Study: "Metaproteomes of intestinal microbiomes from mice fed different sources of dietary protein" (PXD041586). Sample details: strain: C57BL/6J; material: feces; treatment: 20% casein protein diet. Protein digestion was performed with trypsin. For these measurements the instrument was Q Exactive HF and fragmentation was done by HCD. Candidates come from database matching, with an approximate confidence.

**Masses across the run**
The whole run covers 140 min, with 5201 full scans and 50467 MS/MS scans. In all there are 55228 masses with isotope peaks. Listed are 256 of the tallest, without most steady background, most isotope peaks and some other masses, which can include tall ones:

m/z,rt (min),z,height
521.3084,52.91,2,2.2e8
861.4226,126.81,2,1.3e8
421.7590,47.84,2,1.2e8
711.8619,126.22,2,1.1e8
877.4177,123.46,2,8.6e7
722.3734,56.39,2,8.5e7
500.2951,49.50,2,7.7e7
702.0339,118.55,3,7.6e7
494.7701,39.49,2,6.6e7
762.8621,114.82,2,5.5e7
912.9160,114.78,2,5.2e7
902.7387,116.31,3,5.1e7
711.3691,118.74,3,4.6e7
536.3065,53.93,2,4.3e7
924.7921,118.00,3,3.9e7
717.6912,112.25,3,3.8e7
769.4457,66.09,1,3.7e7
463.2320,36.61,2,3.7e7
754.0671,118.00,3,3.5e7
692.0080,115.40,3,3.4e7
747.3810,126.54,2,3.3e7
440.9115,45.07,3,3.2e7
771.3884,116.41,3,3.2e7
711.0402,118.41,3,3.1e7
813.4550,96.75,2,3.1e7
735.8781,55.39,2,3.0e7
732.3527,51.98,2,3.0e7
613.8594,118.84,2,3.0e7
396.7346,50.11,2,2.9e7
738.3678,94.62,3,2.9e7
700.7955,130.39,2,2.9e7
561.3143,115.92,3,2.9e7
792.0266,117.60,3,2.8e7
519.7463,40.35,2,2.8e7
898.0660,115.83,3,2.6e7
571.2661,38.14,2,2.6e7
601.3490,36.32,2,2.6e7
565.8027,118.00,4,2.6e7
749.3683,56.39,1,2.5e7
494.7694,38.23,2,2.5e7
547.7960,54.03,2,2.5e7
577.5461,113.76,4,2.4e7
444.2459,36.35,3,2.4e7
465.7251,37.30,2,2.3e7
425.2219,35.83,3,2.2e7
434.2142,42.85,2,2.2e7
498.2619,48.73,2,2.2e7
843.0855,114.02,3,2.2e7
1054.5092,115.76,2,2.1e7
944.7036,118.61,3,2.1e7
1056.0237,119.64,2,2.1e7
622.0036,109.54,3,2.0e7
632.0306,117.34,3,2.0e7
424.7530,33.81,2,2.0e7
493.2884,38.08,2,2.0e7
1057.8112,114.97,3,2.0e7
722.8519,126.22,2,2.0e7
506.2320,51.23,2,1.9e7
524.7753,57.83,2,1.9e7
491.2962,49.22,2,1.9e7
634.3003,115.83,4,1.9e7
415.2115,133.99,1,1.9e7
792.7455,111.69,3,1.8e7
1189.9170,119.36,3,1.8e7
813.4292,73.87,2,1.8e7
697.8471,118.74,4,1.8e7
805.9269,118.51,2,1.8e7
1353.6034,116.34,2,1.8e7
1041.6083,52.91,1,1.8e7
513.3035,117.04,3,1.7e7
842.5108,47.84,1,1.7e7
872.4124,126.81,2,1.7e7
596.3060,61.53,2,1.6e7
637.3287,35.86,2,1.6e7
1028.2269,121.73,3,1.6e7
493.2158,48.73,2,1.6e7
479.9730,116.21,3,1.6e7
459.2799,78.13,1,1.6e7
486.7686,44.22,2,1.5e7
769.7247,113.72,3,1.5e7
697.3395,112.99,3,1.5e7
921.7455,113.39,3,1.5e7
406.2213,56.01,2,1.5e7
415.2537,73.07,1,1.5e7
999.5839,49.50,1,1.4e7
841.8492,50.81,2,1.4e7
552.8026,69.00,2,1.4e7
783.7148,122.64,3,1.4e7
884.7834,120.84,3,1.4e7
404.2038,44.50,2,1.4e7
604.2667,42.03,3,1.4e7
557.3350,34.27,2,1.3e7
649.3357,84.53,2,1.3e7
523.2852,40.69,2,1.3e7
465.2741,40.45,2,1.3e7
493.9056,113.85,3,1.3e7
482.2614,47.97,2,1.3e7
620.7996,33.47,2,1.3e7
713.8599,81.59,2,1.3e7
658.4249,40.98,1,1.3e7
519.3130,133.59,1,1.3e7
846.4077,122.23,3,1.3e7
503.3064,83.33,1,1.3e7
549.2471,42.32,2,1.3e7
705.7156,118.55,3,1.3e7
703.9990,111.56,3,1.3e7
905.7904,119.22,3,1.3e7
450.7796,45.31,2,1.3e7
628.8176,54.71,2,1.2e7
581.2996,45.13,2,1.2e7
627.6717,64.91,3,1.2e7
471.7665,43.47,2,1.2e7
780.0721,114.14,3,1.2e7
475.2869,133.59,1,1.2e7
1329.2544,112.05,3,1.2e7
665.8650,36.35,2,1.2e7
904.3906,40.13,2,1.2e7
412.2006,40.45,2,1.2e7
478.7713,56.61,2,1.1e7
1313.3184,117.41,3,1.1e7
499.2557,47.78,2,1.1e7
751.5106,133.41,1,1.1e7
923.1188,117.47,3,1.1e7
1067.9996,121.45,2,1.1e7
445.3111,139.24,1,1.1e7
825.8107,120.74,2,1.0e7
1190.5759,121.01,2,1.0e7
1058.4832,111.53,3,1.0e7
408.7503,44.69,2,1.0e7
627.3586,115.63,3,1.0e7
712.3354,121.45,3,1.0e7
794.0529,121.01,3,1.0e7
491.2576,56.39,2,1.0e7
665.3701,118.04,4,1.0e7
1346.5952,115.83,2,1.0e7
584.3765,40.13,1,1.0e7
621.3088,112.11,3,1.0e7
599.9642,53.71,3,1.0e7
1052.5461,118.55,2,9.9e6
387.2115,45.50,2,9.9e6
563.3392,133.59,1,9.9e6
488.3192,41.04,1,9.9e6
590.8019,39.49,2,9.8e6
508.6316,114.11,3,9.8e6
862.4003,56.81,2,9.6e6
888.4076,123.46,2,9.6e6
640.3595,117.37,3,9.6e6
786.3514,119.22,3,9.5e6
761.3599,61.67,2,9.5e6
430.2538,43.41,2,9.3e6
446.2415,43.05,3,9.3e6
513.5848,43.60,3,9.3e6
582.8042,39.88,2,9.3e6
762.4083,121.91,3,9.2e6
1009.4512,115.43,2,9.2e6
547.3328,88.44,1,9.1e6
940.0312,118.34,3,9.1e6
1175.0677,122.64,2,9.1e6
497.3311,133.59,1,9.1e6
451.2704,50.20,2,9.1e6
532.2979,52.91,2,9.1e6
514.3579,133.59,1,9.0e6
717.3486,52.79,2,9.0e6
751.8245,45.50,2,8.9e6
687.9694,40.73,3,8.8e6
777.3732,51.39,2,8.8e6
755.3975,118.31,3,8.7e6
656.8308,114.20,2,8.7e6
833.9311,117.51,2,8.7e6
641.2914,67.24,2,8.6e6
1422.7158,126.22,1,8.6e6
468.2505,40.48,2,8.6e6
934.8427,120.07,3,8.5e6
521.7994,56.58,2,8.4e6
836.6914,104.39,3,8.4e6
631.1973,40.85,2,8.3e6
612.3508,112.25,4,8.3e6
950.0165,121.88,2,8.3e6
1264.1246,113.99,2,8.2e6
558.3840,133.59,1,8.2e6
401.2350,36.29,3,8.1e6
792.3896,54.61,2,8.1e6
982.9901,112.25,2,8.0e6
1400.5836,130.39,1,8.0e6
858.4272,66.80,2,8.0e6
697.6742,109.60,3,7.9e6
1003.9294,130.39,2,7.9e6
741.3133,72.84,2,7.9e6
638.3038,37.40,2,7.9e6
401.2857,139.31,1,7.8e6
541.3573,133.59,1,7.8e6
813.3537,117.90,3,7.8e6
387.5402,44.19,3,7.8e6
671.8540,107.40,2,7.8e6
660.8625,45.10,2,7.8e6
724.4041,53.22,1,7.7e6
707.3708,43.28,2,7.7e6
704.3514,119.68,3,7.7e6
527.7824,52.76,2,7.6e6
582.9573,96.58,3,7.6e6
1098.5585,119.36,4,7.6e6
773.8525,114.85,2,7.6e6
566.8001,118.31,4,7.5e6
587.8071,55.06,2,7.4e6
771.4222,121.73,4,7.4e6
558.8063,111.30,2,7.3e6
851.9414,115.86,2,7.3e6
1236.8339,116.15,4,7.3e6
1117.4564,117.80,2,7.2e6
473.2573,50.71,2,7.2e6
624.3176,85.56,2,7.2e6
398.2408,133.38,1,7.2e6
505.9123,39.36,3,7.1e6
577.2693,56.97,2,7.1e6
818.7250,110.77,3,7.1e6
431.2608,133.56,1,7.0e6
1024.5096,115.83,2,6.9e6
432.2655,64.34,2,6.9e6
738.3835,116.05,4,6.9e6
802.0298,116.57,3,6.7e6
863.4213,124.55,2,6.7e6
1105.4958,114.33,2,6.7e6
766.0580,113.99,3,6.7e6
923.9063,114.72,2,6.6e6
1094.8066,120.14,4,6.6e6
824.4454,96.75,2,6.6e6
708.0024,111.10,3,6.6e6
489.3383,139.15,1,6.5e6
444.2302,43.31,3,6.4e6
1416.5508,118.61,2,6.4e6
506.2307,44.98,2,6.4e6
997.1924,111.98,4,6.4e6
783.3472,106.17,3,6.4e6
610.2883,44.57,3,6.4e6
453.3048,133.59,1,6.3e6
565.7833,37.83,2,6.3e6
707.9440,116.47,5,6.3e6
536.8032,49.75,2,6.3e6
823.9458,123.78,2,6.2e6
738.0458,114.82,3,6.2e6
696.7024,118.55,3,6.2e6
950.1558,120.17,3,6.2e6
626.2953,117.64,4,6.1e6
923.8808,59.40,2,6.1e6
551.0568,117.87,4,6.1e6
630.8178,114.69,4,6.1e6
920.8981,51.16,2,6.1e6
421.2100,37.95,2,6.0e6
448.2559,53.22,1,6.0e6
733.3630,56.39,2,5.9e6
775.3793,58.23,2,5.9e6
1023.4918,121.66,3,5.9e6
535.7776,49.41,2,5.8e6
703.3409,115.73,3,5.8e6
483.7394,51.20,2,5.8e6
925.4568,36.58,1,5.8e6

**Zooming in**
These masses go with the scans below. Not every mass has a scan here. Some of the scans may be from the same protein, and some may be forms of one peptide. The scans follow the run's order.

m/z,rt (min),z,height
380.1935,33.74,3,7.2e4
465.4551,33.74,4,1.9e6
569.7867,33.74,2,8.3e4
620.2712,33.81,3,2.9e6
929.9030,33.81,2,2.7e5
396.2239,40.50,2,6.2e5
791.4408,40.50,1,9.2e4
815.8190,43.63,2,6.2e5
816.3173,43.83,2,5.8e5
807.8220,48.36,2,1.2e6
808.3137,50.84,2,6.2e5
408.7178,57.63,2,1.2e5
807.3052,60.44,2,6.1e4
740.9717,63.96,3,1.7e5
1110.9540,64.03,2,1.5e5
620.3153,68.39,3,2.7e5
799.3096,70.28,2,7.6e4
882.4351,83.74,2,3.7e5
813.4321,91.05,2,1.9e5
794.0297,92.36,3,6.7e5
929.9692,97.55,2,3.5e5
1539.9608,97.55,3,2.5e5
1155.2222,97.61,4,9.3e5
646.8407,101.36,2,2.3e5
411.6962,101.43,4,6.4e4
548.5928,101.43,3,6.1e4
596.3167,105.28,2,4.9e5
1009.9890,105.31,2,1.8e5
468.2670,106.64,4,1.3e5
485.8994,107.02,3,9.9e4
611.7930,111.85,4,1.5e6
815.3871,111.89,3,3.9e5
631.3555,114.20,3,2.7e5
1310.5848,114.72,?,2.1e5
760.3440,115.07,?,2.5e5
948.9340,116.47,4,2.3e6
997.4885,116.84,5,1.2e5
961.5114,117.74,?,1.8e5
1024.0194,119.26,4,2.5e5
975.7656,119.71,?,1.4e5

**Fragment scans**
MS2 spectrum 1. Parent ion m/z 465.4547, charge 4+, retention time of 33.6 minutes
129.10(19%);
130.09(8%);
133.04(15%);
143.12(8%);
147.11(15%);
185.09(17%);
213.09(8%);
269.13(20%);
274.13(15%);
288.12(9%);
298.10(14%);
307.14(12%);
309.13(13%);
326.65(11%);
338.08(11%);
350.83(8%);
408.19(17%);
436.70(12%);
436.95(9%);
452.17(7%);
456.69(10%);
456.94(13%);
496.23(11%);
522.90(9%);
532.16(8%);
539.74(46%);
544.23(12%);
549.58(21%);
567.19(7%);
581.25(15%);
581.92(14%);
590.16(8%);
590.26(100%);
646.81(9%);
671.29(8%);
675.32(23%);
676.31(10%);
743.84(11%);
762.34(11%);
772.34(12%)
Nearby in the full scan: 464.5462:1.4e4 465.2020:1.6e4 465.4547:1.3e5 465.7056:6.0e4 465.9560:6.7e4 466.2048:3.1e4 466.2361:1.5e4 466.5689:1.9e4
Call: DPC[+57.0215]HGITC[+57.0215]RPQETC[+57.0215]K, almost certain, 99%
From: Mucin-2 (Fcgbp, E9Q9C6, Mus musculus)
Assignments: 129.10 (y1-18), 130.09 (y1-17), 133.04 (imm. C(cam)), 147.11 (y1), 185.09 (a2), 213.09 (b2), 298.10 (C[+57.0215]H internal), 307.14 (y2), 408.19 (y3), 436.70 (y14(4+)), 436.95 (y14(4+) M+1), 452.17 (PC[+57.0215]HG internal), 496.23 (y12(3+)), 539.74 (y8(2+)), 549.58 (y13(3+)), 567.19 (b5), 581.25 (y9-18(2+)), 581.92 (y14(3+)), 590.26 (y9(2+)), 646.81 (y10(2+)), 675.32 (y11(2+)), 743.84 (y12(2+)), 762.34 (y6)

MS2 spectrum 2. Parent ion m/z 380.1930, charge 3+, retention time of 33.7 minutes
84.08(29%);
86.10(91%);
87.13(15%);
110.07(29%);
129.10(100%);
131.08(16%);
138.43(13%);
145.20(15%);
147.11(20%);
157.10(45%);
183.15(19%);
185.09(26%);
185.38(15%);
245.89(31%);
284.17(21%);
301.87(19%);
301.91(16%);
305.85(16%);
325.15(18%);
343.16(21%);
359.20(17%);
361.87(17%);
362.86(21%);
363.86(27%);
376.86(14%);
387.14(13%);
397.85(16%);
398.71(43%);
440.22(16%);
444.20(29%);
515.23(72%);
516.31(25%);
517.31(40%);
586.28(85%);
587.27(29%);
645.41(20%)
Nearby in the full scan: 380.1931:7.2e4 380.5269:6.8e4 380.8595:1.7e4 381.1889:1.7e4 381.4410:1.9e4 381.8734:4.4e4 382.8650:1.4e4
Call: SPTGPLAAC[+57.0215]HK, almost certain, 99%
From: Mucin-2 (Fcgbp, E9Q9C6, Mus musculus)
Assignments: 84.08 (imm. K-17), 86.10 (imm. L/I), 110.07 (imm. H), 129.10 (y1-18), 147.11 (y1), 157.10 (a2), 185.09 (b2), 284.17 (y2), 325.15 (b4-18), 343.16 (b4), 398.71 (y7(2+)), 440.22 (b5), 444.20 (y3), 515.23 (y4), 586.28 (y5)

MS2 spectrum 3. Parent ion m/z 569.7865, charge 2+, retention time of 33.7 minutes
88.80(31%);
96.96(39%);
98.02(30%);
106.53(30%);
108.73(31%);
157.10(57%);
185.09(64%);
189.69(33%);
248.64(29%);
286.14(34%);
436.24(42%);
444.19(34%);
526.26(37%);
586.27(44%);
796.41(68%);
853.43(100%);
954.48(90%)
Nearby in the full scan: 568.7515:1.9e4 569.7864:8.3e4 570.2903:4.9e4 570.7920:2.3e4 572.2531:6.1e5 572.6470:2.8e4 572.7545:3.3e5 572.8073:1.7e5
The same neutral mass as scan 2, at another charge and at about the same time. The peaks in common include that scan's b2, y3 and y5.
Call: SPTGPLAAC[+57.0215]HK, almost certain, 99%
From: Mucin-2 (Fcgbp, E9Q9C6, Mus musculus)
Assignments: 157.10 (a2), 185.09 (b2), 286.14 (b3), 444.19 (y3), 526.26 (y10(2+)), 586.27 (y5), 796.41 (y7), 853.43 (y8), 954.48 (y9)

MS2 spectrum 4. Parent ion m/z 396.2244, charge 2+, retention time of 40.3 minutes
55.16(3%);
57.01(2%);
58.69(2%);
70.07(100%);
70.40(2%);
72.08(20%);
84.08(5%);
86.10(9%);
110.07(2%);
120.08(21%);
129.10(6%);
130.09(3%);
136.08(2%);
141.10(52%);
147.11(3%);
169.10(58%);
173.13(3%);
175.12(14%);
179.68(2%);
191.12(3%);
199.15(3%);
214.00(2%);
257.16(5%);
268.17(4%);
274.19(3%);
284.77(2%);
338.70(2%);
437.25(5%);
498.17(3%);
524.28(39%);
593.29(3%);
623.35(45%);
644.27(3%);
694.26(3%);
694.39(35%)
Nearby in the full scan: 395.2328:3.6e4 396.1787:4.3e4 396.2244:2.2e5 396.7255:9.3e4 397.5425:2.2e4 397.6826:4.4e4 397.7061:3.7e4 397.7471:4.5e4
Call: PAVSYVR, almost certain, 99%
From: Mucin-2 (Fcgbp, E9Q9C6, Mus musculus)
Assignments: 70.07 (imm. P), 72.08 (imm. V), 136.08 (imm. Y), 141.10 (a2), 169.10 (b2), 175.12 (y1), 257.16 (y2-17), 268.17 (b3), 274.19 (y2), 437.25 (y3), 524.28 (y4), 623.35 (y5), 694.39 (y6)

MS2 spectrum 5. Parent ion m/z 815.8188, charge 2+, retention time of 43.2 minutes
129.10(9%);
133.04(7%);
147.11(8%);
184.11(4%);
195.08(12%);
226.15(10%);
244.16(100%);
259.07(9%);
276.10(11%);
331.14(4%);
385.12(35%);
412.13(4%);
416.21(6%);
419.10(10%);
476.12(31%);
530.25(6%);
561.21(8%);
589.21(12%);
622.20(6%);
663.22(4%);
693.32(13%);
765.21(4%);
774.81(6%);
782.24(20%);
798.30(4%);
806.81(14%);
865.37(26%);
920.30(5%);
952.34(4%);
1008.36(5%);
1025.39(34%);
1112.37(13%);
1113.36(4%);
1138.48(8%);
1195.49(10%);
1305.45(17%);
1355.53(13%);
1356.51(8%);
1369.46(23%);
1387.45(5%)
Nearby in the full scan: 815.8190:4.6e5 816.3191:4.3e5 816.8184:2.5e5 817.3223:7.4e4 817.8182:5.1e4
Call: QM[+15.9949]C[+57.0215]GLC[+57.0215]GDYNGDPK, almost certain, 99%
From: Mucin-2 (Fcgbp, E9Q9C6, Mus musculus)
Assignments: 129.10 (y1-18), 133.04 (imm. C(cam)), 147.11 (y1), 226.15 (y2-18), 244.16 (y2), 259.07 (b2-17), 276.10 (b2), 331.14 (C[+57.0215]GL internal), 416.21 (y4), 419.10 (b3-17), 476.12 (b4-17), 530.25 (y5), 589.21 (b5-17), 693.32 (y6), 806.81 (precursor-18(2+)), 865.37 (y8), 920.30 (b8-18), 1008.36 (y9-17), 1025.39 (y9), 1138.48 (y10), 1195.49 (y11), 1355.53 (y12), 1369.46 (b12-18)

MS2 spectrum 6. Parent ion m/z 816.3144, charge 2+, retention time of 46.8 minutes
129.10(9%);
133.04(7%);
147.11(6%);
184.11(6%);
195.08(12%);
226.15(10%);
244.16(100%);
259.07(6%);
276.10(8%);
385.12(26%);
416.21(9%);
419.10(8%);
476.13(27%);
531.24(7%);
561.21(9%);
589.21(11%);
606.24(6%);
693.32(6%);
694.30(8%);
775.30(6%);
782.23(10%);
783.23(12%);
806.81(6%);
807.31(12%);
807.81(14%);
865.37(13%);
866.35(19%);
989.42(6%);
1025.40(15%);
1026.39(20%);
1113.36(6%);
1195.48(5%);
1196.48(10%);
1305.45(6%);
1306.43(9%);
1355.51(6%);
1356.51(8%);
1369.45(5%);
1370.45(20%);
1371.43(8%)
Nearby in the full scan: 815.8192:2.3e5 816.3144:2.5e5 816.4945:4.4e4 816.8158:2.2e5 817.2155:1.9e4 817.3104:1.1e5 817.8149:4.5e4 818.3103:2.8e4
Against scan 5, this peptide measures about 0.99 Da heavier. Shared peaks include scan 5's b2, y1, y2 and y4. Shifted by that mass: that scan's y5 to 531.24, y6 to 694.30, y8 to 866.35, y9 to 1026.39, y11 to 1196.48.
Call: QM[+15.9949]C[+57.0215]GLC[+57.0215]GDYN[+0.9840]GDPK, almost certain, 98%
From: Mucin-2 (Fcgbp, E9Q9C6, Mus musculus)
Assignments: 129.10 (y1-18), 133.04 (imm. C(cam)), 147.11 (y1), 226.15 (y2-18), 244.16 (y2), 259.07 (b2-17), 276.10 (b2), 416.21 (y4), 419.10 (b3-17), 476.13 (b4-17), 531.24 (y5), 589.21 (b5-17), 606.24 (b5), 694.30 (y6), 807.31 (precursor-18(2+)), 807.81 (precursor-17(2+)), 866.35 (y8), 1026.39 (y9), 1196.48 (y11), 1356.51 (y12), 1370.45 (b12-18), 1371.43 (b12-17)

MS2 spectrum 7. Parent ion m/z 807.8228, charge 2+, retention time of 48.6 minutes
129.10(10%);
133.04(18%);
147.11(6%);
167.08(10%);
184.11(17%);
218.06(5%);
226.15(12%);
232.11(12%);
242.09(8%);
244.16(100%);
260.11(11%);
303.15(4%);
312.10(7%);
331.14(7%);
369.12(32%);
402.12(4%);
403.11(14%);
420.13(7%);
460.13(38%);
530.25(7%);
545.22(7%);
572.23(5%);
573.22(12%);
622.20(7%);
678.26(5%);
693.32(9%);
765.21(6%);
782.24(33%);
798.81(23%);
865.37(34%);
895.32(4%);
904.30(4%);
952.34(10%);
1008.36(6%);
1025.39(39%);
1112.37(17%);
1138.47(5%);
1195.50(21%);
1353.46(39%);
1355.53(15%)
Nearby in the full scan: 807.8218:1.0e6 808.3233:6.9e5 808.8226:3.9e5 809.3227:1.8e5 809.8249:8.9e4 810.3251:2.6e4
Against scan 5, the neutral mass is about 15.99 Da lighter. Shared peaks include scan 5's y2, y5, y6, y8, y9, y10, y11 and y12. Moved by the same mass: scan 5's b2 to 260.11.
Call: QMC[+57.0215]GLC[+57.0215]GDYNGDPK, almost certain, 99%
From: Mucin-2 (Fcgbp, E9Q9C6, Mus musculus)
Assignments: 129.10 (y1-18), 133.04 (imm. C(cam)), 147.11 (y1), 218.06 (C[+57.0215]G internal), 226.15 (y2-18), 232.11 (a2), 242.09 (b2-18), 244.16 (y2), 260.11 (b2), 331.14 (C[+57.0215]GL internal), 402.12 (b3-18), 403.11 (b3-17), 420.13 (b3), 460.13 (b4-17), 530.25 (y5), 572.23 (b5-18), 573.22 (b5-17), 678.26 (y12(2+)), 693.32 (y6), 798.81 (precursor-18(2+)), 865.37 (y8), 904.30 (b8-18), 1008.36 (y9-17), 1025.39 (y9), 1138.47 (y10), 1195.50 (y11), 1353.46 (b12-18), 1355.53 (y12)

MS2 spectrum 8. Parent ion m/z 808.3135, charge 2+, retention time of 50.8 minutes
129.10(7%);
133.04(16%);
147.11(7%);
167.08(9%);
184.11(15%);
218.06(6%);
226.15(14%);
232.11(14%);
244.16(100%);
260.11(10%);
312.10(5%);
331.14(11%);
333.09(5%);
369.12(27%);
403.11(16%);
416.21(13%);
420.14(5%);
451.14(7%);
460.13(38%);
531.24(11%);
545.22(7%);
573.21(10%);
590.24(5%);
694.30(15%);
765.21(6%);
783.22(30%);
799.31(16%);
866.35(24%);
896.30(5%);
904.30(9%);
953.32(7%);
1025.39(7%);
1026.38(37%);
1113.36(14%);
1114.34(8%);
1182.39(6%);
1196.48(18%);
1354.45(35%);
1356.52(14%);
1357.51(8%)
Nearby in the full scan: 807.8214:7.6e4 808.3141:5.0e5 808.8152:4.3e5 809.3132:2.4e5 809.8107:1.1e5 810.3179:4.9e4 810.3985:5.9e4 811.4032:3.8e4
Relative to scan 7, the neutral mass is about 0.98 Da heavier. Shared peaks include scan 7's b2, b3, y1 and y2. Shifted by that mass: scan 7's y5 to 531.24, y6 to 694.30, y8 to 866.35, y9 to 1026.38, y11 to 1196.48.
Call: QMC[+57.0215]GLC[+57.0215]GDYN[+0.9840]GDPK, almost certain, 99%
From: Mucin-2 (Fcgbp, E9Q9C6, Mus musculus)
Assignments: 129.10 (y1-18), 133.04 (imm. C(cam)), 147.11 (y1), 218.06 (C[+57.0215]G internal), 226.15 (y2-18), 232.11 (a2), 244.16 (y2), 260.11 (b2), 331.14 (C[+57.0215]GL internal), 333.09 (C[+57.0215]GD internal), 403.11 (b3-17), 416.21 (y4), 420.14 (b3), 451.14 (GDYN[+0.9840] internal), 460.13 (b4-17), 531.24 (y5), 573.21 (b5-17), 590.24 (b5), 694.30 (y6), 799.31 (precursor-18(2+)), 866.35 (y8), 904.30 (b8-18), 1026.38 (y9), 1182.39 (b10-18), 1196.48 (y11), 1354.45 (b12-18), 1356.52 (y12)

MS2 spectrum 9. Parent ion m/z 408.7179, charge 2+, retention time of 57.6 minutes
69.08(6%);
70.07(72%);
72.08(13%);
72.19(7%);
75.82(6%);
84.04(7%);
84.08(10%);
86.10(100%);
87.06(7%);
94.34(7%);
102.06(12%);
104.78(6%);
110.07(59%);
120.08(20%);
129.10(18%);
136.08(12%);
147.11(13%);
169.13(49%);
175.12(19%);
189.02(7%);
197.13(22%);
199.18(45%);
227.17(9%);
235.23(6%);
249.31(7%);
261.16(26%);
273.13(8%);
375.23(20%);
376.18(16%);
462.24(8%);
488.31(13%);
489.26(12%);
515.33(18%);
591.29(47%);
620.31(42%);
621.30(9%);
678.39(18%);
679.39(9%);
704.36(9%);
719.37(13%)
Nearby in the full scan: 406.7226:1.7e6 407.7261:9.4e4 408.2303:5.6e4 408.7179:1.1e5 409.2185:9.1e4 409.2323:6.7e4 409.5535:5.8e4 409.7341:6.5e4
Call: PVMLDGGK, almost certain, 99%
From: Mucin-2 (Fcgbp, E9Q9C6, Mus musculus)
Assignments: 70.07 (imm. P), 72.08 (imm. V), 84.08 (imm. K-17), 86.10 (imm. L/I), 129.10 (y1-18), 147.11 (y1), 169.13 (a2), 197.13 (b2), 261.16 (y3), 376.18 (y4), 489.26 (y5), 620.31 (y6), 719.37 (y7)

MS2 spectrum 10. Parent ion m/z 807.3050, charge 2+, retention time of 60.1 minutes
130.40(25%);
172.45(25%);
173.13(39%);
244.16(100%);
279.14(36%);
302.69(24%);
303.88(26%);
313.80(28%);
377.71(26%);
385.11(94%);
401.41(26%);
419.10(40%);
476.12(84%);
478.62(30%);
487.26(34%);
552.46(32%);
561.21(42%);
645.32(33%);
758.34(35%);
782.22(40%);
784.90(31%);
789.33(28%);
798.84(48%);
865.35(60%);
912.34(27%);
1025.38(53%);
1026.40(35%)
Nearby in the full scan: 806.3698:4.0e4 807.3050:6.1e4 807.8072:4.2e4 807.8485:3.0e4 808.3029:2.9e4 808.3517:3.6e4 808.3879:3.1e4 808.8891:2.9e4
Compared with scan 7, the neutral mass is about 1.04 Da lighter. Shared peaks include that scan's y2 and y8. Shifted by that mass: that scan's b3 to 419.10.
Call: [-17.0265]-QM[+15.9949]C[+57.0215]GLC[+57.0215]GDYNGDPK, highly likely, 90%
From: Mucin-2 (Fcgbp, E9Q9C6, Mus musculus)
Assignments: 244.16 (y2), 419.10 (b3), 476.12 (b4), 865.35 (y8)

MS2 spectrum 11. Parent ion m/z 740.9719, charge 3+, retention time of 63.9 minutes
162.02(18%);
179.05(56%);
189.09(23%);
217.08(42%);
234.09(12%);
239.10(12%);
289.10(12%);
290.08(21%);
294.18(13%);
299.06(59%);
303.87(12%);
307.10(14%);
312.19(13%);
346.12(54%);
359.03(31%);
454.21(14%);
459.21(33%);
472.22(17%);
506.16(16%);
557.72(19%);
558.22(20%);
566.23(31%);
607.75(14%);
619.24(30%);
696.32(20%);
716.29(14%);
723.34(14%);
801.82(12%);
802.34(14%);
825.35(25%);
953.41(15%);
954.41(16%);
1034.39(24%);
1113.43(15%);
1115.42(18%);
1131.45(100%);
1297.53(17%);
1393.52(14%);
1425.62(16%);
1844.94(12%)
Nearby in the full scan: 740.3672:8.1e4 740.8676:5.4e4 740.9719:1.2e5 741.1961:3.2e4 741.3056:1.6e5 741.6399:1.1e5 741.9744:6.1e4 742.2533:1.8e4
Call: SEELC[+57.0215]PLTC[+57.0215]PPNSHYEQC[+57.0215], almost certain, 99%
From: Mucin-2 (Fcgbp, E9Q9C6, Mus musculus)
Assignments: 179.05 (y1), 189.09 (a2), 217.08 (b2), 289.10 (y2-18), 290.08 (y2-17), 307.10 (y2), 312.19 (PLT internal), 346.12 (b3), 459.21 (b4), 472.22 (C[+57.0215]PLT internal), 557.72 (y9-17(2+)), 558.22 (y9-17(2+) M+1), 566.23 (y9(2+)), 619.24 (b5), 716.29 (b6), 1034.39 (y8), 1113.43 (y9-18), 1131.45 (y9)

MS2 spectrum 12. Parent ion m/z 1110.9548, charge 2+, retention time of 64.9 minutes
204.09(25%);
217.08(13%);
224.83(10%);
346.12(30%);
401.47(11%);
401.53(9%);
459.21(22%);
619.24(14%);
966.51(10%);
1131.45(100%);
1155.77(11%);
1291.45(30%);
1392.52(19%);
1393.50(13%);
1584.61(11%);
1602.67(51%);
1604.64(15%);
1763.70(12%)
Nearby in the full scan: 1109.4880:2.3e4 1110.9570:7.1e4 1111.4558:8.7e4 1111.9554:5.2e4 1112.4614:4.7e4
The same neutral mass as scan 11, in a different charge state. Shared peaks include that scan's b2, b3, b4, b5 and y9.
Call: SEELC[+57.0215]PLTC[+57.0215]PPNSHYEQC[+57.0215], highly likely, 90%
From: Mucin-2 (Fcgbp, E9Q9C6, Mus musculus)
Assignments: 217.08 (b2), 346.12 (b3), 459.21 (b4), 619.24 (b5), 1131.45 (y9), 1392.52 (y11), 1602.67 (y13)

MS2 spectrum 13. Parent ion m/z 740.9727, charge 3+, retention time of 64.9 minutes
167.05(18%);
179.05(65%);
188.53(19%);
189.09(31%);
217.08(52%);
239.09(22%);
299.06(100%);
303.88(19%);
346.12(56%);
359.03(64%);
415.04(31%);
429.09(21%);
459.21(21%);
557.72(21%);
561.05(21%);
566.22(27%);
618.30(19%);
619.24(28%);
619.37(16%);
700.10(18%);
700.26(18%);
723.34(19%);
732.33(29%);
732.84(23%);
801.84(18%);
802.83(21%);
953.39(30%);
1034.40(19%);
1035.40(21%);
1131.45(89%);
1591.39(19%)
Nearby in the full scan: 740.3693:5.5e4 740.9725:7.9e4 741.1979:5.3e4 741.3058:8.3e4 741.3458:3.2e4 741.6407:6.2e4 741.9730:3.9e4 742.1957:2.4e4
Same neutral mass as scan 12, at another charge and at about the same time. Shared peaks include scan 12's b2, b3, b4, b5 and y9.
Call: SEELC[+57.0215]PLTC[+57.0215]PPNSHYEQC[+57.0215], highly likely, 90%
From: Mucin-2 (Fcgbp, E9Q9C6, Mus musculus)
Assignments: 179.05 (y1), 189.09 (a2), 217.08 (b2), 346.12 (b3), 459.21 (b4), 557.72 (y9-17(2+)), 619.24 (b5), 801.84 (y13(2+)), 802.83 (b14-18(2+)), 1034.40 (y8), 1035.40 (y8 M+1), 1131.45 (y9)

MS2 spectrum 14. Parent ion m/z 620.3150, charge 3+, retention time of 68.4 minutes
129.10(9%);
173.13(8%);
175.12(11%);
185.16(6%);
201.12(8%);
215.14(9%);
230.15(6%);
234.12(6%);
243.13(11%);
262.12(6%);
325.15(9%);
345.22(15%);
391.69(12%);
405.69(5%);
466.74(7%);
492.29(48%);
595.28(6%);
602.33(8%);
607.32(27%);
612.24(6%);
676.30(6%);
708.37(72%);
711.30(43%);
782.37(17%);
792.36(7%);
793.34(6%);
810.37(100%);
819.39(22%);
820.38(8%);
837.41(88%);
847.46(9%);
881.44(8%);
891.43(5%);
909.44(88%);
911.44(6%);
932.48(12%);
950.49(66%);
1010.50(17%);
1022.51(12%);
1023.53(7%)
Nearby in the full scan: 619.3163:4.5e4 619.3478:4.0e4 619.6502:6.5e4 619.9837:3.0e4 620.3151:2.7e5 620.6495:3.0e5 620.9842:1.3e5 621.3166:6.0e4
Call: VSQHGSDVVIETDFGLR, almost certain, 99%
From: Mucin-2 (Fcgbp, E9Q9C6, Mus musculus)
Assignments: 175.12 (y1), 215.14 (IE-28 internal), 243.13 (IE internal), 345.22 (y3), 405.69 (b8(2+)), 466.74 (y8-18(2+)), 492.29 (y4), 607.32 (y5), 708.37 (y6), 711.30 (b7), 782.37 (a8), 792.36 (b8-18), 793.34 (b8-17), 810.37 (b8), 819.39 (y7-18), 820.38 (y7-17), 837.41 (y7), 881.44 (a9), 891.43 (b9-18), 909.44 (b9), 932.48 (y8-18), 950.49 (y8)

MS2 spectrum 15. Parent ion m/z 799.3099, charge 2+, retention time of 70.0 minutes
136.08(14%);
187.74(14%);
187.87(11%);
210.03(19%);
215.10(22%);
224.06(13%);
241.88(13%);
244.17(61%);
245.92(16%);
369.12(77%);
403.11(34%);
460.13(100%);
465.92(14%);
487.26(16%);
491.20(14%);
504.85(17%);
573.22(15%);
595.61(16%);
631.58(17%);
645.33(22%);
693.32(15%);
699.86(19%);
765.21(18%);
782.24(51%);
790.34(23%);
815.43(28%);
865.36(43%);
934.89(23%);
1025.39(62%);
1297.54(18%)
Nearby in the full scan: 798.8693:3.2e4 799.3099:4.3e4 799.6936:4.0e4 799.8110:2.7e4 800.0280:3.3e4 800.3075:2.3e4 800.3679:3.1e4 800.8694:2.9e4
Compared with scan 10, the neutral mass is about 15.99 Da lighter. Recurring here: scan 10's y2 and y8. Moved by the same mass: scan 10's b3 to 403.11, b4 to 460.13.
Call: [-17.0265]-QMC[+57.0215]GLC[+57.0215]GDYNGDPK, highly likely, 90%
From: Mucin-2 (Fcgbp, E9Q9C6, Mus musculus)
Assignments: 136.08 (imm. Y), 244.17 (y2), 403.11 (b3), 460.13 (b4), 573.22 (b5), 693.32 (y6), 790.34 (y7-18), 865.36 (y8), 1025.39 (y9)

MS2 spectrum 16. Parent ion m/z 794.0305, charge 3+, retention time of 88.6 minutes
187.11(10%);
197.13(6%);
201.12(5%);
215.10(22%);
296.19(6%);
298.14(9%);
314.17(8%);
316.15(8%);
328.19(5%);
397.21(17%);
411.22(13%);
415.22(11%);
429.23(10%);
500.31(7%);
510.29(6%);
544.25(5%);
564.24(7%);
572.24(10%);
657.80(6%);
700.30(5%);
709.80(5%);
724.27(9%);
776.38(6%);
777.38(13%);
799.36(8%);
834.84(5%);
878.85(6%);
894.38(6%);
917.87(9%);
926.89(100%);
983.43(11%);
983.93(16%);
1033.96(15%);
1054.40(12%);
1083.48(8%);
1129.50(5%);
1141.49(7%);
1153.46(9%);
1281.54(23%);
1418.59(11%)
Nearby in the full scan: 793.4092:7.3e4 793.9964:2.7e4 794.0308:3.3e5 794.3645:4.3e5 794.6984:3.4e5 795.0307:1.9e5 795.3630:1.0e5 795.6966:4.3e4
Call: VDVTLPSSYHGAVC[+57.0215]GLC[+57.0215]GNMDK, almost certain, 99%
From: Mucin-2 (Fcgbp, E9Q9C6, Mus musculus)
Assignments: 187.11 (a2), 201.12 (VT internal), 215.10 (b2), 298.14 (DVT-18 internal), 314.17 (b3), 316.15 (DVT internal), 397.21 (b4-18), 415.22 (b4), 429.23 (DVTL internal), 510.29 (b5-18), 564.24 (y5), 572.24 (PSSYH internal), 709.80 (y13(2+)), 724.27 (y6), 834.84 (y15(2+)), 894.38 (y8), 917.87 (y17-18(2+)), 926.89 (y17(2+)), 983.43 (y18(2+)), 983.93 (y18(2+) M+1), 1033.96 (y19(2+)), 1054.40 (y9), 1083.48 (y20(2+)), 1153.46 (y10), 1281.54 (y12), 1418.59 (y13)

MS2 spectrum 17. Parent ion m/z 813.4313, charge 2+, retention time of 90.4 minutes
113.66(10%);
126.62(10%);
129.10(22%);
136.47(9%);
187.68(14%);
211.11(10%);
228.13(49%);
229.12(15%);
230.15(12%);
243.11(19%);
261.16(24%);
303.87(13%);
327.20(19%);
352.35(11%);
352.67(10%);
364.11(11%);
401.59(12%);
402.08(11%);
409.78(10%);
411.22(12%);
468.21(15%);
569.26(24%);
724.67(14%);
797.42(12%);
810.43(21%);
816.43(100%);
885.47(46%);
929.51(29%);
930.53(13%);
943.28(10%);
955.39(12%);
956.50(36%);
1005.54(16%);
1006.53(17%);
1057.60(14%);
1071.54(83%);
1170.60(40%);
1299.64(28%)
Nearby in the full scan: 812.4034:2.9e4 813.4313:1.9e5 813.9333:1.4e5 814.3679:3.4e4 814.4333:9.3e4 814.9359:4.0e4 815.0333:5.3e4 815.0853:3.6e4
Call: LNVEVDAAPTVDLNR, highly likely, 90%
From: Keratin, type I cuticular Ha3-I (Krt33a, Q8K0Y2, Mus musculus) (or a close relative), a common contaminant
Assignments: 211.11 (b2-17), 228.13 (b2), 327.20 (b3), 797.42 (y7-17), 885.47 (y8), 956.50 (y9), 1071.54 (y10), 1170.60 (y11), 1299.64 (y12)

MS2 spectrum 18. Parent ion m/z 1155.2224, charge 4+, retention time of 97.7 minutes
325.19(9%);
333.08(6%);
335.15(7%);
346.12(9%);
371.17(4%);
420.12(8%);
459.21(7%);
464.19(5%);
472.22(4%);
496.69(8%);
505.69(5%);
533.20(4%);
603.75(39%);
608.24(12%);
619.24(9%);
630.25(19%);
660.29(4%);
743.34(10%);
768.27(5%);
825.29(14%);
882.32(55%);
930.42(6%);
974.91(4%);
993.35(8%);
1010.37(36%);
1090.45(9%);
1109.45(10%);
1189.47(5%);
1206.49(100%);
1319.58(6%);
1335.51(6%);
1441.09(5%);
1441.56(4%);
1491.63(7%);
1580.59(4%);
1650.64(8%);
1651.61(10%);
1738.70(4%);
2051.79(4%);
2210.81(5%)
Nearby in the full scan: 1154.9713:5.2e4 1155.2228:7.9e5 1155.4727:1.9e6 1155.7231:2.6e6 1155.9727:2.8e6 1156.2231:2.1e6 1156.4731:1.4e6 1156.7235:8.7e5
Relative to scan 13, this peptide measures about 2396.96 Da heavier. Shared peaks include that scan's b3, b4 and b5.
Call: SEELC[+57.0215]PLTC[+57.0215]PPNSHYEQC[+57.0215]SYGC[+57.0215]PLSC[+57.0215]GDLPVQGGC[+57.0215]GSEC[+57.0215]R, highly likely, 90%
From: Mucin-2 (Fcgbp, E9Q9C6, Mus musculus)
Assignments: 325.19 (PVQ internal), 333.08 (C[+57.0215]GD internal), 335.15 (y2), 346.12 (b3), 371.17 (LC[+57.0215]P internal), 420.12 (SC[+57.0215]GD internal), 459.21 (b4), 464.19 (y3), 472.22 (C[+57.0215]PLT internal), 496.69 (y9-18(2+)), 505.69 (y9(2+)), 603.75 (y11(2+)), 608.24 (y5), 619.24 (b5), 630.25 (PLSC[+57.0215]GD internal), 660.29 (y12(2+)), 768.27 (y6), 825.29 (y7), 882.32 (y8), 930.42 (b8), 974.91 (y18(2+)), 993.35 (y9-17), 1010.37 (y9), 1090.45 (b9), 1109.45 (y10), 1189.47 (y11-17), 1206.49 (y11), 1319.58 (y12), 1335.51 (b22(2+)), 1491.63 (y14), 1738.70 (y16)

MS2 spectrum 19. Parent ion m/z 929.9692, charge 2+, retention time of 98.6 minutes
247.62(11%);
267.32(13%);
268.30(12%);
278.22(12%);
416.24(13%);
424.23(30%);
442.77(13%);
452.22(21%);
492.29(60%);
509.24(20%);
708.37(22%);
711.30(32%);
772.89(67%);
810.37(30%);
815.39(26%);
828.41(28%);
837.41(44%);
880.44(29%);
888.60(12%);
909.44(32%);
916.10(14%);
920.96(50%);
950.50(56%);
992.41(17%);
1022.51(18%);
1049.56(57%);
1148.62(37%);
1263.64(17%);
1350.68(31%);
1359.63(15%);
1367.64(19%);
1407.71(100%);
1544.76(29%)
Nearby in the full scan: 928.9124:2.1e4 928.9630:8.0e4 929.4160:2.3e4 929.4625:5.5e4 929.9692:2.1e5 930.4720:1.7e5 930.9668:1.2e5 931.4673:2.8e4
The same neutral mass as scan 14, in a different charge state, but 30 min later. The peaks in common include scan 14's b7, b8, b9, y4, y6, y7 and y8.
Call: VSQHGSDVVIETDFGLR, almost certain, 99%
From: Mucin-2 (Fcgbp, E9Q9C6, Mus musculus)
Assignments: 424.23 (a4), 452.22 (b4), 492.29 (y4), 509.24 (b5), 708.37 (y6), 711.30 (b7), 772.89 (y14(2+)), 810.37 (b8), 828.41 (y15-17(2+)), 837.41 (y7), 880.44 (y16(2+)), 909.44 (b9), 920.96 (precursor-18(2+)), 950.50 (y8), 1022.51 (b10), 1049.56 (y9), 1148.62 (y10), 1263.64 (y11), 1350.68 (y12), 1367.64 (b13), 1407.71 (y13), 1544.76 (y14)

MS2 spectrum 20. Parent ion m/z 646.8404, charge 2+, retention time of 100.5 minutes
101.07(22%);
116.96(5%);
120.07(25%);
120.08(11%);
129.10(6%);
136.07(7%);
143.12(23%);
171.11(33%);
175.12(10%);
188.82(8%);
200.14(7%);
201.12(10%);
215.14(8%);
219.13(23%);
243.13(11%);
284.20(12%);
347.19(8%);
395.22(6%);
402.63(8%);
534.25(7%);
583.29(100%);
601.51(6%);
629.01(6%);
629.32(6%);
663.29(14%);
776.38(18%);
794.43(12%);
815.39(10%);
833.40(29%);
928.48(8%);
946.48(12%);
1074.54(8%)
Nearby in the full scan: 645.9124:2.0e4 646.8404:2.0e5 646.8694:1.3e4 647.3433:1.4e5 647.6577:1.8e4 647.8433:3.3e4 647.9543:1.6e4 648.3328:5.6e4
Call: AVLETDFGLQVT, almost certain, 99%
From: Mucin-2 (Fcgbp, E9Q9C6, Mus musculus)
Assignments: 101.07 (imm. Q), 120.07 (y1), 120.08 (imm. F), 143.12 (a2), 171.11 (b2), 201.12 (y2-18), 215.14 (LE-28 internal), 219.13 (y2), 243.13 (LE internal), 284.20 (b3), 347.19 (y3), 395.22 (b4-18), 776.38 (b7), 815.39 (b8-18), 833.40 (b8), 928.48 (b9-18), 946.48 (b9), 1074.54 (b10)

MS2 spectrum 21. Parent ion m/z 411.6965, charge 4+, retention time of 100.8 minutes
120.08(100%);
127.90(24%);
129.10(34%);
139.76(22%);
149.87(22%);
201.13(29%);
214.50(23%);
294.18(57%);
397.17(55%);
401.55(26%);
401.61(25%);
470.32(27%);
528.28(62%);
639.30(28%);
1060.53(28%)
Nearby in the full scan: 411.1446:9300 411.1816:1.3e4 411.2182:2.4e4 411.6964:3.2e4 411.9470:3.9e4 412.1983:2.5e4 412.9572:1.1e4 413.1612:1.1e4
Call: TSC[+57.0215]HAHVPPESFFK, about even, 60%
From: Mucin-2 (Fcgbp, E9Q9C6, Mus musculus), if the peptide is right
Assignments: 120.08 (imm. F), 129.10 (y1-18), 294.18 (y2), 397.17 (b7(2+)), 528.28 (y4), 639.30 (y5-18)

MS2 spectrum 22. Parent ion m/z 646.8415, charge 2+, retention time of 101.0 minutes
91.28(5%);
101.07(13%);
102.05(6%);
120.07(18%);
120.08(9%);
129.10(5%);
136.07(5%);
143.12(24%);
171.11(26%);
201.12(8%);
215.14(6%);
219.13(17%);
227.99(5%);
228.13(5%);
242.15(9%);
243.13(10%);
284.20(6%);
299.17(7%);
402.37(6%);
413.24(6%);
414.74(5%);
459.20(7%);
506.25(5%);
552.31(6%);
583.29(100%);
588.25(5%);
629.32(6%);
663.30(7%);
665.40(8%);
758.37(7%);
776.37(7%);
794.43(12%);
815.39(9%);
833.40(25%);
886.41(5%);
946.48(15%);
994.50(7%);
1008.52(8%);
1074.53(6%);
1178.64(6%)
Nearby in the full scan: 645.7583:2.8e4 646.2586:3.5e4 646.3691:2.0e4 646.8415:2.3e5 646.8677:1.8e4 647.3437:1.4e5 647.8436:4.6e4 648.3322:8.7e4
Same precursor as scan 20 and at about the same time. Recurring here: scan 20's b2, b3, b7, b8, b9, b10, y1 and y2.
Call: AVLETDFGLQVT, almost certain, 99%
From: Mucin-2 (Fcgbp, E9Q9C6, Mus musculus)
Assignments: 101.07 (imm. Q), 102.05 (y1-18), 120.07 (y1), 120.08 (imm. F), 143.12 (a2), 171.11 (b2), 201.12 (y2-18), 215.14 (LE-28 internal), 219.13 (y2), 228.13 (QV internal), 242.15 (LQ internal), 243.13 (LE internal), 284.20 (b3), 299.17 (GLQ internal), 413.24 (b4), 459.20 (LETD internal), 629.32 (b6), 758.37 (b7-18), 776.37 (b7), 815.39 (b8-18), 833.40 (b8), 946.48 (b9), 1074.53 (b10)

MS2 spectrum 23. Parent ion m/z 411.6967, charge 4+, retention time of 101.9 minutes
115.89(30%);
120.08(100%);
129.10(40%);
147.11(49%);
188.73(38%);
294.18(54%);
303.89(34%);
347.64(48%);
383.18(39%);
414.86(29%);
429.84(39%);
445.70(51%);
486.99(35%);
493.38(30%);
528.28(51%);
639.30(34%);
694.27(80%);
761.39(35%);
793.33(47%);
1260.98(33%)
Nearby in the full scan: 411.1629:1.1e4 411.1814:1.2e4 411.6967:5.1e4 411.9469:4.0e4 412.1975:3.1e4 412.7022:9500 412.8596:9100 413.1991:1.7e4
Call: TSC[+57.0215]HAHVPPESFFK, highly likely, 90%
From: Mucin-2 (Fcgbp, E9Q9C6, Mus musculus)
Assignments: 120.08 (imm. F), 129.10 (y1-18), 147.11 (y1), 294.18 (y2), 347.64 (b6(2+)), 445.70 (b8(2+)), 528.28 (y4), 639.30 (y5-18), 694.27 (b6), 793.33 (b7)

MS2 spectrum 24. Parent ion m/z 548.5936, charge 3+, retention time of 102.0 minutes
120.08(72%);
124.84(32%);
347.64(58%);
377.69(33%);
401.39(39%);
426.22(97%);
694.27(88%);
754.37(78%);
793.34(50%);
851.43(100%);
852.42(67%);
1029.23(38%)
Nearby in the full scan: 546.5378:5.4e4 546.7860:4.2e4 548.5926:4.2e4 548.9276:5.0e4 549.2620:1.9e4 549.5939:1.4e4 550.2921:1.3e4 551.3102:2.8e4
Same neutral mass as scan 23, in a different charge state and at about the same time. Shared peaks include scan 23's b6, b6(2+) and b7.
Call: TSC[+57.0215]HAHVPPESFFK, about even, 60%
From: Mucin-2 (Fcgbp, E9Q9C6, Mus musculus), if the peptide is right
Assignments: 120.08 (imm. F), 347.64 (b6(2+)), 377.69 (y6(2+)), 426.22 (y7(2+)), 694.27 (b6), 754.37 (y6), 793.34 (b7), 851.43 (y7)

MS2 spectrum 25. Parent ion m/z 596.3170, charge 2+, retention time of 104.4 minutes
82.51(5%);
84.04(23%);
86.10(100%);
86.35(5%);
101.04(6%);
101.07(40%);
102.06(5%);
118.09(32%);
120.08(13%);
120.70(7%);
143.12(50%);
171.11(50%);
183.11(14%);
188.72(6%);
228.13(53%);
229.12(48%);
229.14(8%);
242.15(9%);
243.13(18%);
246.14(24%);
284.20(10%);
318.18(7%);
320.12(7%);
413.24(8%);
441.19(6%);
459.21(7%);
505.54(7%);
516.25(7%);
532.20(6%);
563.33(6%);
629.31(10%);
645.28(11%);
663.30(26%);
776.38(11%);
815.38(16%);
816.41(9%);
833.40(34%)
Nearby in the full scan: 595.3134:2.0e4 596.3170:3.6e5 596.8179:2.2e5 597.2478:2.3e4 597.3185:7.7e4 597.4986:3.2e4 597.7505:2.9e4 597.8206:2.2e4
Compared with scan 20, the neutral mass is about 101.05 Da lighter. Recurring here: that scan's b2, b3, b7 and b8. Moved by the same mass: that scan's y2 to 118.09 (y1 here), y3 to 246.14 (y2 here).
Call: AVLETDFGLQV, almost certain, 99%
From: Mucin-2 (Fcgbp, E9Q9C6, Mus musculus)
Assignments: 84.04 (imm. E-18), 86.10 (imm. L/I), 101.07 (imm. Q), 102.06 (imm. E), 118.09 (y1), 120.08 (imm. F), 143.12 (a2), 171.11 (b2), 228.13 (y2-18), 229.12 (y2-17), 242.15 (LQ internal), 243.13 (LE internal), 246.14 (y2), 284.20 (b3), 318.18 (FGL internal), 320.12 (DFG internal), 413.24 (b4), 459.21 (LETD internal), 629.31 (b6), 776.38 (b7), 815.38 (b8-18), 833.40 (b8)

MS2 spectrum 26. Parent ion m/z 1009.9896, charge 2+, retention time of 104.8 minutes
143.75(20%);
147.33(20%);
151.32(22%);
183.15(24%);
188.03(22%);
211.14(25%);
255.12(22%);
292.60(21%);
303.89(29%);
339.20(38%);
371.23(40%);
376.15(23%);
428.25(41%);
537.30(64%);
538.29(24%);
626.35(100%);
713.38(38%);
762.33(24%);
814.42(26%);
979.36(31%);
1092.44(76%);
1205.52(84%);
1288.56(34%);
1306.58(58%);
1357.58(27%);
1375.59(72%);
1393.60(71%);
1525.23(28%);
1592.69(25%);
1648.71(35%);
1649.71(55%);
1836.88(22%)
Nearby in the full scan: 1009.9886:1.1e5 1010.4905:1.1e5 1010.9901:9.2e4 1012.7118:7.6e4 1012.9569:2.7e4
Call: YHGEQFC[+57.0215]GLLTSPTGPLAA, highly likely, 90%
From: Mucin-2 (Fcgbp, E9Q9C6, Mus musculus)
Assignments: 183.15 (PL-28 internal), 211.14 (PL internal), 371.23 (y4), 428.25 (y5), 537.30 (PTGPLA internal), 626.35 (y7), 713.38 (y8), 762.33 (b6), 814.42 (y9), 979.36 (b8), 1092.44 (b9), 1205.52 (b10), 1288.56 (b11-18), 1306.58 (b11), 1375.59 (b12-18), 1393.60 (b12), 1648.71 (b15), 1649.71 (b15 M+1)

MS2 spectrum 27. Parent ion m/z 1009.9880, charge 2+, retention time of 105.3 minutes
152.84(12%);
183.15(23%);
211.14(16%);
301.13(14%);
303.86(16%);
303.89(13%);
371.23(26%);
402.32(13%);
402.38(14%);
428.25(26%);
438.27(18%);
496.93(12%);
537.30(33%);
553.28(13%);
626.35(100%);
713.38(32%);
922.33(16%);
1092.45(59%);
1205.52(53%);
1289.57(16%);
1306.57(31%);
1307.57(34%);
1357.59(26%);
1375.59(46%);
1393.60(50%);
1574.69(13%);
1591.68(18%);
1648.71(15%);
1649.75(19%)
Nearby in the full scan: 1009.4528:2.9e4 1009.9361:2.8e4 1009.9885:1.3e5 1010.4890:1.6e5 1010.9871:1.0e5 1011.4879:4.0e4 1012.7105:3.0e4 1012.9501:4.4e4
The same precursor as scan 26 and at about the same time. Shared peaks include that scan's b10, b11, b12, b15, y4, y5, y7 and y8.
Call: YHGEQFC[+57.0215]GLLTSPTGPLAA, highly likely, 90%
From: Mucin-2 (Fcgbp, E9Q9C6, Mus musculus)
Assignments: 183.15 (PL-28 internal), 211.14 (PL internal), 301.13 (b2), 371.23 (y4), 428.25 (y5), 537.30 (PTGPLA internal), 626.35 (y7), 713.38 (y8), 922.33 (b7), 1092.45 (b9), 1205.52 (b10), 1289.57 (b11-17), 1306.57 (b11), 1307.57 (b11 M+1), 1375.59 (b12-18), 1393.60 (b12), 1574.69 (b14-17), 1648.71 (b15)

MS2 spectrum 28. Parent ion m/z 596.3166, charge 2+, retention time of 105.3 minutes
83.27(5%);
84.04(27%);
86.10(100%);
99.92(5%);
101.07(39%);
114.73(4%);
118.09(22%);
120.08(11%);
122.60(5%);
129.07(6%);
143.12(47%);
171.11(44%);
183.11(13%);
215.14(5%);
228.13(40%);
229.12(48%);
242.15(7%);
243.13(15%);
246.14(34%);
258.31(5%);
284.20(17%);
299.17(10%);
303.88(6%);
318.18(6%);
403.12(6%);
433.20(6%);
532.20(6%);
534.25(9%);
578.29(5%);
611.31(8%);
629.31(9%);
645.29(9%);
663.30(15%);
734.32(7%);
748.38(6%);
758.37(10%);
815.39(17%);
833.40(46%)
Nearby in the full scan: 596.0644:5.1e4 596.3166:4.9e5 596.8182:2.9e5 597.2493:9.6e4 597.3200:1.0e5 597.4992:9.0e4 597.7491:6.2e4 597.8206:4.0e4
The same precursor as scan 25. Recurring here: that scan's b2, b3, b6, b8, y1 and y2.
Call: AVLETDFGLQV, almost certain, 99%
From: Mucin-2 (Fcgbp, E9Q9C6, Mus musculus)
Assignments: 84.04 (imm. E-18), 86.10 (imm. L/I), 101.07 (imm. Q), 118.09 (y1), 120.08 (imm. F), 143.12 (a2), 171.11 (b2), 215.14 (LE-28 internal), 228.13 (y2-18), 229.12 (y2-17), 242.15 (LQ internal), 243.13 (LE internal), 246.14 (y2), 284.20 (b3), 299.17 (GLQ internal), 318.18 (FGL internal), 611.31 (b6-18), 629.31 (b6), 758.37 (b7-18), 815.39 (b8-18), 833.40 (b8)

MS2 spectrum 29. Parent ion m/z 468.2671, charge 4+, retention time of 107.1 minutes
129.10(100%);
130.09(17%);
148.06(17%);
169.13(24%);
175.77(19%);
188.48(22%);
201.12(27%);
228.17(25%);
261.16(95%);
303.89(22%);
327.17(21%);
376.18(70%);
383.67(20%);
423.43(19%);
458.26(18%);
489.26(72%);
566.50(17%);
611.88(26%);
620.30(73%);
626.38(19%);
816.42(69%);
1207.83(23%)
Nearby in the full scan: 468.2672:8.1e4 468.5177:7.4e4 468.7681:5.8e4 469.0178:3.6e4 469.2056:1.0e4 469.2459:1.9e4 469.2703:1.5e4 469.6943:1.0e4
Relative to scan 9, the neutral mass is about 1053.62 Da heavier. The peaks in common include that scan's y3, y4, y5 and y6.
Call: VKVNGVDTKLPVMLDGGK, highly likely, 90%
From: Mucin-2 (Fcgbp, E9Q9C6, Mus musculus)
Assignments: 129.10 (y1-18), 130.09 (y1-17), 228.17 (b2), 261.16 (y3), 376.18 (y4), 458.26 (y13(3+)), 489.26 (y5), 620.30 (y6), 816.42 (y8)

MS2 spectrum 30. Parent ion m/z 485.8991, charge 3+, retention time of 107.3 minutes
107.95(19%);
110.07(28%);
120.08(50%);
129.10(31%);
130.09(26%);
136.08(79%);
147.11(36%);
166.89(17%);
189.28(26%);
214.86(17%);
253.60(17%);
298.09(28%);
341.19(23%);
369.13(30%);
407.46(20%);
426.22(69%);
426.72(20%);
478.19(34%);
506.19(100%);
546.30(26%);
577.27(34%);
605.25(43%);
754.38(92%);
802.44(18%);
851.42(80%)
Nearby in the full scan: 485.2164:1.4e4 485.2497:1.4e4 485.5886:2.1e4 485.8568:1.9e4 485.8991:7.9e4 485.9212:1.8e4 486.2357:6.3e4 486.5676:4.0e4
Compared with scan 23, the neutral mass is about 188.08 Da lighter. Shared peaks include that scan's y1. Moved by the same mass, divided by the ion's charge: that scan's b6 to 506.19 (b4 here), b6(2+) to 253.60 (b4(2+) here), b7 to 605.25 (b5 here).
Call: C[+57.0215]HAHVPPESFFK, almost certain, 99%
From: Mucin-2 (Fcgbp, E9Q9C6, Mus musculus)
Assignments: 110.07 (imm. H), 120.08 (imm. F), 129.10 (y1-18), 130.09 (y1-17), 147.11 (y1), 253.60 (b4(2+)), 298.09 (b2), 369.13 (b3), 426.22 (y7(2+)), 478.19 (a4), 506.19 (b4), 577.27 (a5), 605.25 (b5), 754.38 (y6), 851.42 (y7)

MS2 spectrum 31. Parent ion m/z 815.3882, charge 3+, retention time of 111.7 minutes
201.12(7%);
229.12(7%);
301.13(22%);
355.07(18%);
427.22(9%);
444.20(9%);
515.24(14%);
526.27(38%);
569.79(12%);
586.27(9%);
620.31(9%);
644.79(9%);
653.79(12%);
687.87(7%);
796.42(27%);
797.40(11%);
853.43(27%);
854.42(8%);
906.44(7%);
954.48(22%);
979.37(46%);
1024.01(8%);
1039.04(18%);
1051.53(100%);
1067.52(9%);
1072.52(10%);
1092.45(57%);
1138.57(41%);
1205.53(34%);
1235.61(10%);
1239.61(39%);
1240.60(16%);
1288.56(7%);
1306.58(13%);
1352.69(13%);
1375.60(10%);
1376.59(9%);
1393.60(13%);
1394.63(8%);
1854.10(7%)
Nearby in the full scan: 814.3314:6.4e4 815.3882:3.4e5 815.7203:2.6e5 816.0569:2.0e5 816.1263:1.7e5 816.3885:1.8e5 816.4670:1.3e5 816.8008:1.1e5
Against scan 26, the neutral mass is about 425.18 Da heavier. Shared peaks include scan 26's b8, b9, b10, b11 and b12. Shifted by that mass: scan 26's y4 to 796.42 (y7 here), y5 to 853.43 (y8 here), y7 to 1051.53 (y10 here), y8 to 1138.57 (y11 here), y9 to 1239.61 (y12 here).
Call: YHGEQFC[+57.0215]GLLTSPTGPLAAC[+57.0215]HK, almost certain, 99%
From: Mucin-2 (Fcgbp, E9Q9C6, Mus musculus)
Assignments: 301.13 (b2), 427.22 (y8(2+)), 444.20 (y3), 515.24 (y4), 526.27 (y10(2+)), 569.79 (y11(2+)), 586.27 (y5), 620.31 (y12(2+)), 644.79 (b11-18(2+)), 653.79 (b11(2+)), 796.42 (y7), 853.43 (y8), 906.44 (y17-18(2+)), 954.48 (y9), 979.37 (b8), 1051.53 (y10), 1072.52 (y20(2+)), 1092.45 (b9), 1138.57 (y11), 1205.53 (b10), 1239.61 (y12), 1288.56 (b11-18), 1306.58 (b11), 1352.69 (y13), 1375.60 (b12-18), 1376.59 (b12-17), 1393.60 (b12)

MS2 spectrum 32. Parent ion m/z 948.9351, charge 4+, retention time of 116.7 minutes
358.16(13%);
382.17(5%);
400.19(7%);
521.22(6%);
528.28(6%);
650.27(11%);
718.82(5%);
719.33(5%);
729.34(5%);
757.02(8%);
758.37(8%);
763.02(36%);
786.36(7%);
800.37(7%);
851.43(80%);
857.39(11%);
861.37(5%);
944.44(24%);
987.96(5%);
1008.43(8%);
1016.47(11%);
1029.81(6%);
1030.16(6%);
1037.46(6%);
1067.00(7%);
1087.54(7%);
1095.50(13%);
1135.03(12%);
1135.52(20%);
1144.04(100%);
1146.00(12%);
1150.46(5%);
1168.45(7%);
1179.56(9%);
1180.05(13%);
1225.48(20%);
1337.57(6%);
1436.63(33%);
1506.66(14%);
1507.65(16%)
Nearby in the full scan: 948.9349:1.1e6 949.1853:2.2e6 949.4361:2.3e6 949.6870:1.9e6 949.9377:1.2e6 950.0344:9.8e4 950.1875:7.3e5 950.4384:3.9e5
Call: VEEYEGPGFC[+57.0215]GPLAPGTGSPFTSC[+57.0215]HAHVPPESFFK, almost certain, 99%
From: Mucin-2 (Fcgbp, E9Q9C6, Mus musculus)
Assignments: 358.16 (b3), 521.22 (b4), 528.28 (y4), 650.27 (b5), 719.33 (y12-18(2+)), 763.02 (y21(3+)), 851.43 (y7), 861.37 (b8), 944.44 (y16(2+)), 987.96 (y17(2+)), 1008.43 (b9), 1016.47 (y18(2+)), 1067.00 (y19(2+)), 1087.54 (y9), 1095.50 (y20(2+)), 1135.03 (y21-18(2+)), 1135.52 (y21-17(2+)), 1144.04 (y21(2+)), 1150.46 (b10-18), 1168.45 (b10), 1179.56 (y22(2+)), 1225.48 (b11), 1506.66 (b14)

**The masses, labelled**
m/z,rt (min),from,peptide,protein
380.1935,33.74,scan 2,SPTGPLAAC[+57.0215]HK,Fcgbp
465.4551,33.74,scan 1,DPC[+57.0215]HGITC[+57.0215]RPQETC[+57.0215]K,Fcgbp
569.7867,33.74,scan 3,SPTGPLAAC[+57.0215]HK,Fcgbp
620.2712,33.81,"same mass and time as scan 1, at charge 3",DPC[+57.0215]HGITC[+57.0215]RPQETC[+57.0215]K,Fcgbp
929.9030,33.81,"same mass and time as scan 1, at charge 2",DPC[+57.0215]HGITC[+57.0215]RPQETC[+57.0215]K,Fcgbp
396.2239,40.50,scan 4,PAVSYVR,Fcgbp
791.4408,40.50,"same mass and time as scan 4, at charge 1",PAVSYVR,Fcgbp
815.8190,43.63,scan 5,QM[+15.9949]C[+57.0215]GLC[+57.0215]GDYNGDPK,Fcgbp
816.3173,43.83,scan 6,QM[+15.9949]C[+57.0215]GLC[+57.0215]GDYN[+0.9840]GDPK,Fcgbp
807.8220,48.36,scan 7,QMC[+57.0215]GLC[+57.0215]GDYNGDPK,Fcgbp
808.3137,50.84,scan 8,QMC[+57.0215]GLC[+57.0215]GDYN[+0.9840]GDPK,Fcgbp
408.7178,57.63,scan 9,PVMLDGGK,Fcgbp
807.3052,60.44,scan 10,[-17.0265]-QM[+15.9949]C[+57.0215]GLC[+57.0215]GDYNGDPK,Fcgbp
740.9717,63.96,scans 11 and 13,SEELC[+57.0215]PLTC[+57.0215]PPNSHYEQC[+57.0215],Fcgbp
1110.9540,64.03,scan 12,SEELC[+57.0215]PLTC[+57.0215]PPNSHYEQC[+57.0215],Fcgbp
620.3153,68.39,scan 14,VSQHGSDVVIETDFGLR,Fcgbp
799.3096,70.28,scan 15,[-17.0265]-QMC[+57.0215]GLC[+57.0215]GDYNGDPK,Fcgbp
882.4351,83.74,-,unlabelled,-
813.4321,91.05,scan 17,LNVEVDAAPTVDLNR,"Krt33a (or a close relative), a contaminant"
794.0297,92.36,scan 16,VDVTLPSSYHGAVC[+57.0215]GLC[+57.0215]GNMDK,Fcgbp
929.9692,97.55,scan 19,VSQHGSDVVIETDFGLR,Fcgbp
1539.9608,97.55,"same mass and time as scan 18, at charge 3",SEELC[+57.0215]PLTC[+57.0215]PPNSHYEQC[+57.0215]SYGC[+57.0215]PLSC[+57.0215]GDLPVQGGC[+57.0215]GSEC[+57.0215]R,Fcgbp
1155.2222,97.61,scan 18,SEELC[+57.0215]PLTC[+57.0215]PPNSHYEQC[+57.0215]SYGC[+57.0215]PLSC[+57.0215]GDLPVQGGC[+57.0215]GSEC[+57.0215]R,Fcgbp
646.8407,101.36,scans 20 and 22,AVLETDFGLQVT,Fcgbp
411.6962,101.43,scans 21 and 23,TSC[+57.0215]HAHVPPESFFK,Fcgbp
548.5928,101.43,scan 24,TSC[+57.0215]HAHVPPESFFK (uncertain),"Fcgbp, if the peptide is right"
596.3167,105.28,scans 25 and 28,AVLETDFGLQV,Fcgbp
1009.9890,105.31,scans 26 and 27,YHGEQFC[+57.0215]GLLTSPTGPLAA,Fcgbp
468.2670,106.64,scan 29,VKVNGVDTKLPVMLDGGK,Fcgbp
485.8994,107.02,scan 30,C[+57.0215]HAHVPPESFFK,Fcgbp
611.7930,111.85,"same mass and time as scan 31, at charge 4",YHGEQFC[+57.0215]GLLTSPTGPLAAC[+57.0215]HK,Fcgbp
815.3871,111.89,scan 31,YHGEQFC[+57.0215]GLLTSPTGPLAAC[+57.0215]HK,Fcgbp
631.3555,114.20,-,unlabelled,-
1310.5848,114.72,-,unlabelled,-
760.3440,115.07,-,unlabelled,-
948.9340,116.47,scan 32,VEEYEGPGFC[+57.0215]GPLAPGTGSPFTSC[+57.0215]HAHVPPESFFK,Fcgbp
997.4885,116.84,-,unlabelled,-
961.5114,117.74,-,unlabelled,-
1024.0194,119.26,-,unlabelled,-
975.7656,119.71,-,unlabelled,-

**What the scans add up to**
- Scans 1, 2, 3, 4, 5, 6, 7, 8, 9, 10, 11, 12, 13, 14, 15, 16, 18, 19, 20, 22, 23, 25, 26, 27, 28, 29, 30, 31 and 32: 17 peptides of Mucin-2 (Fcgbp, E9Q9C6, Mus musculus). These scans cover residues 712-751, 913-930, 933-949, 969-982, 1035-1056, 1223-1237, 1307-1313, 1361-1372, 1379-1400 and 1449-1483 of its 2583 residues. Scans 21 and 24 may belong here too.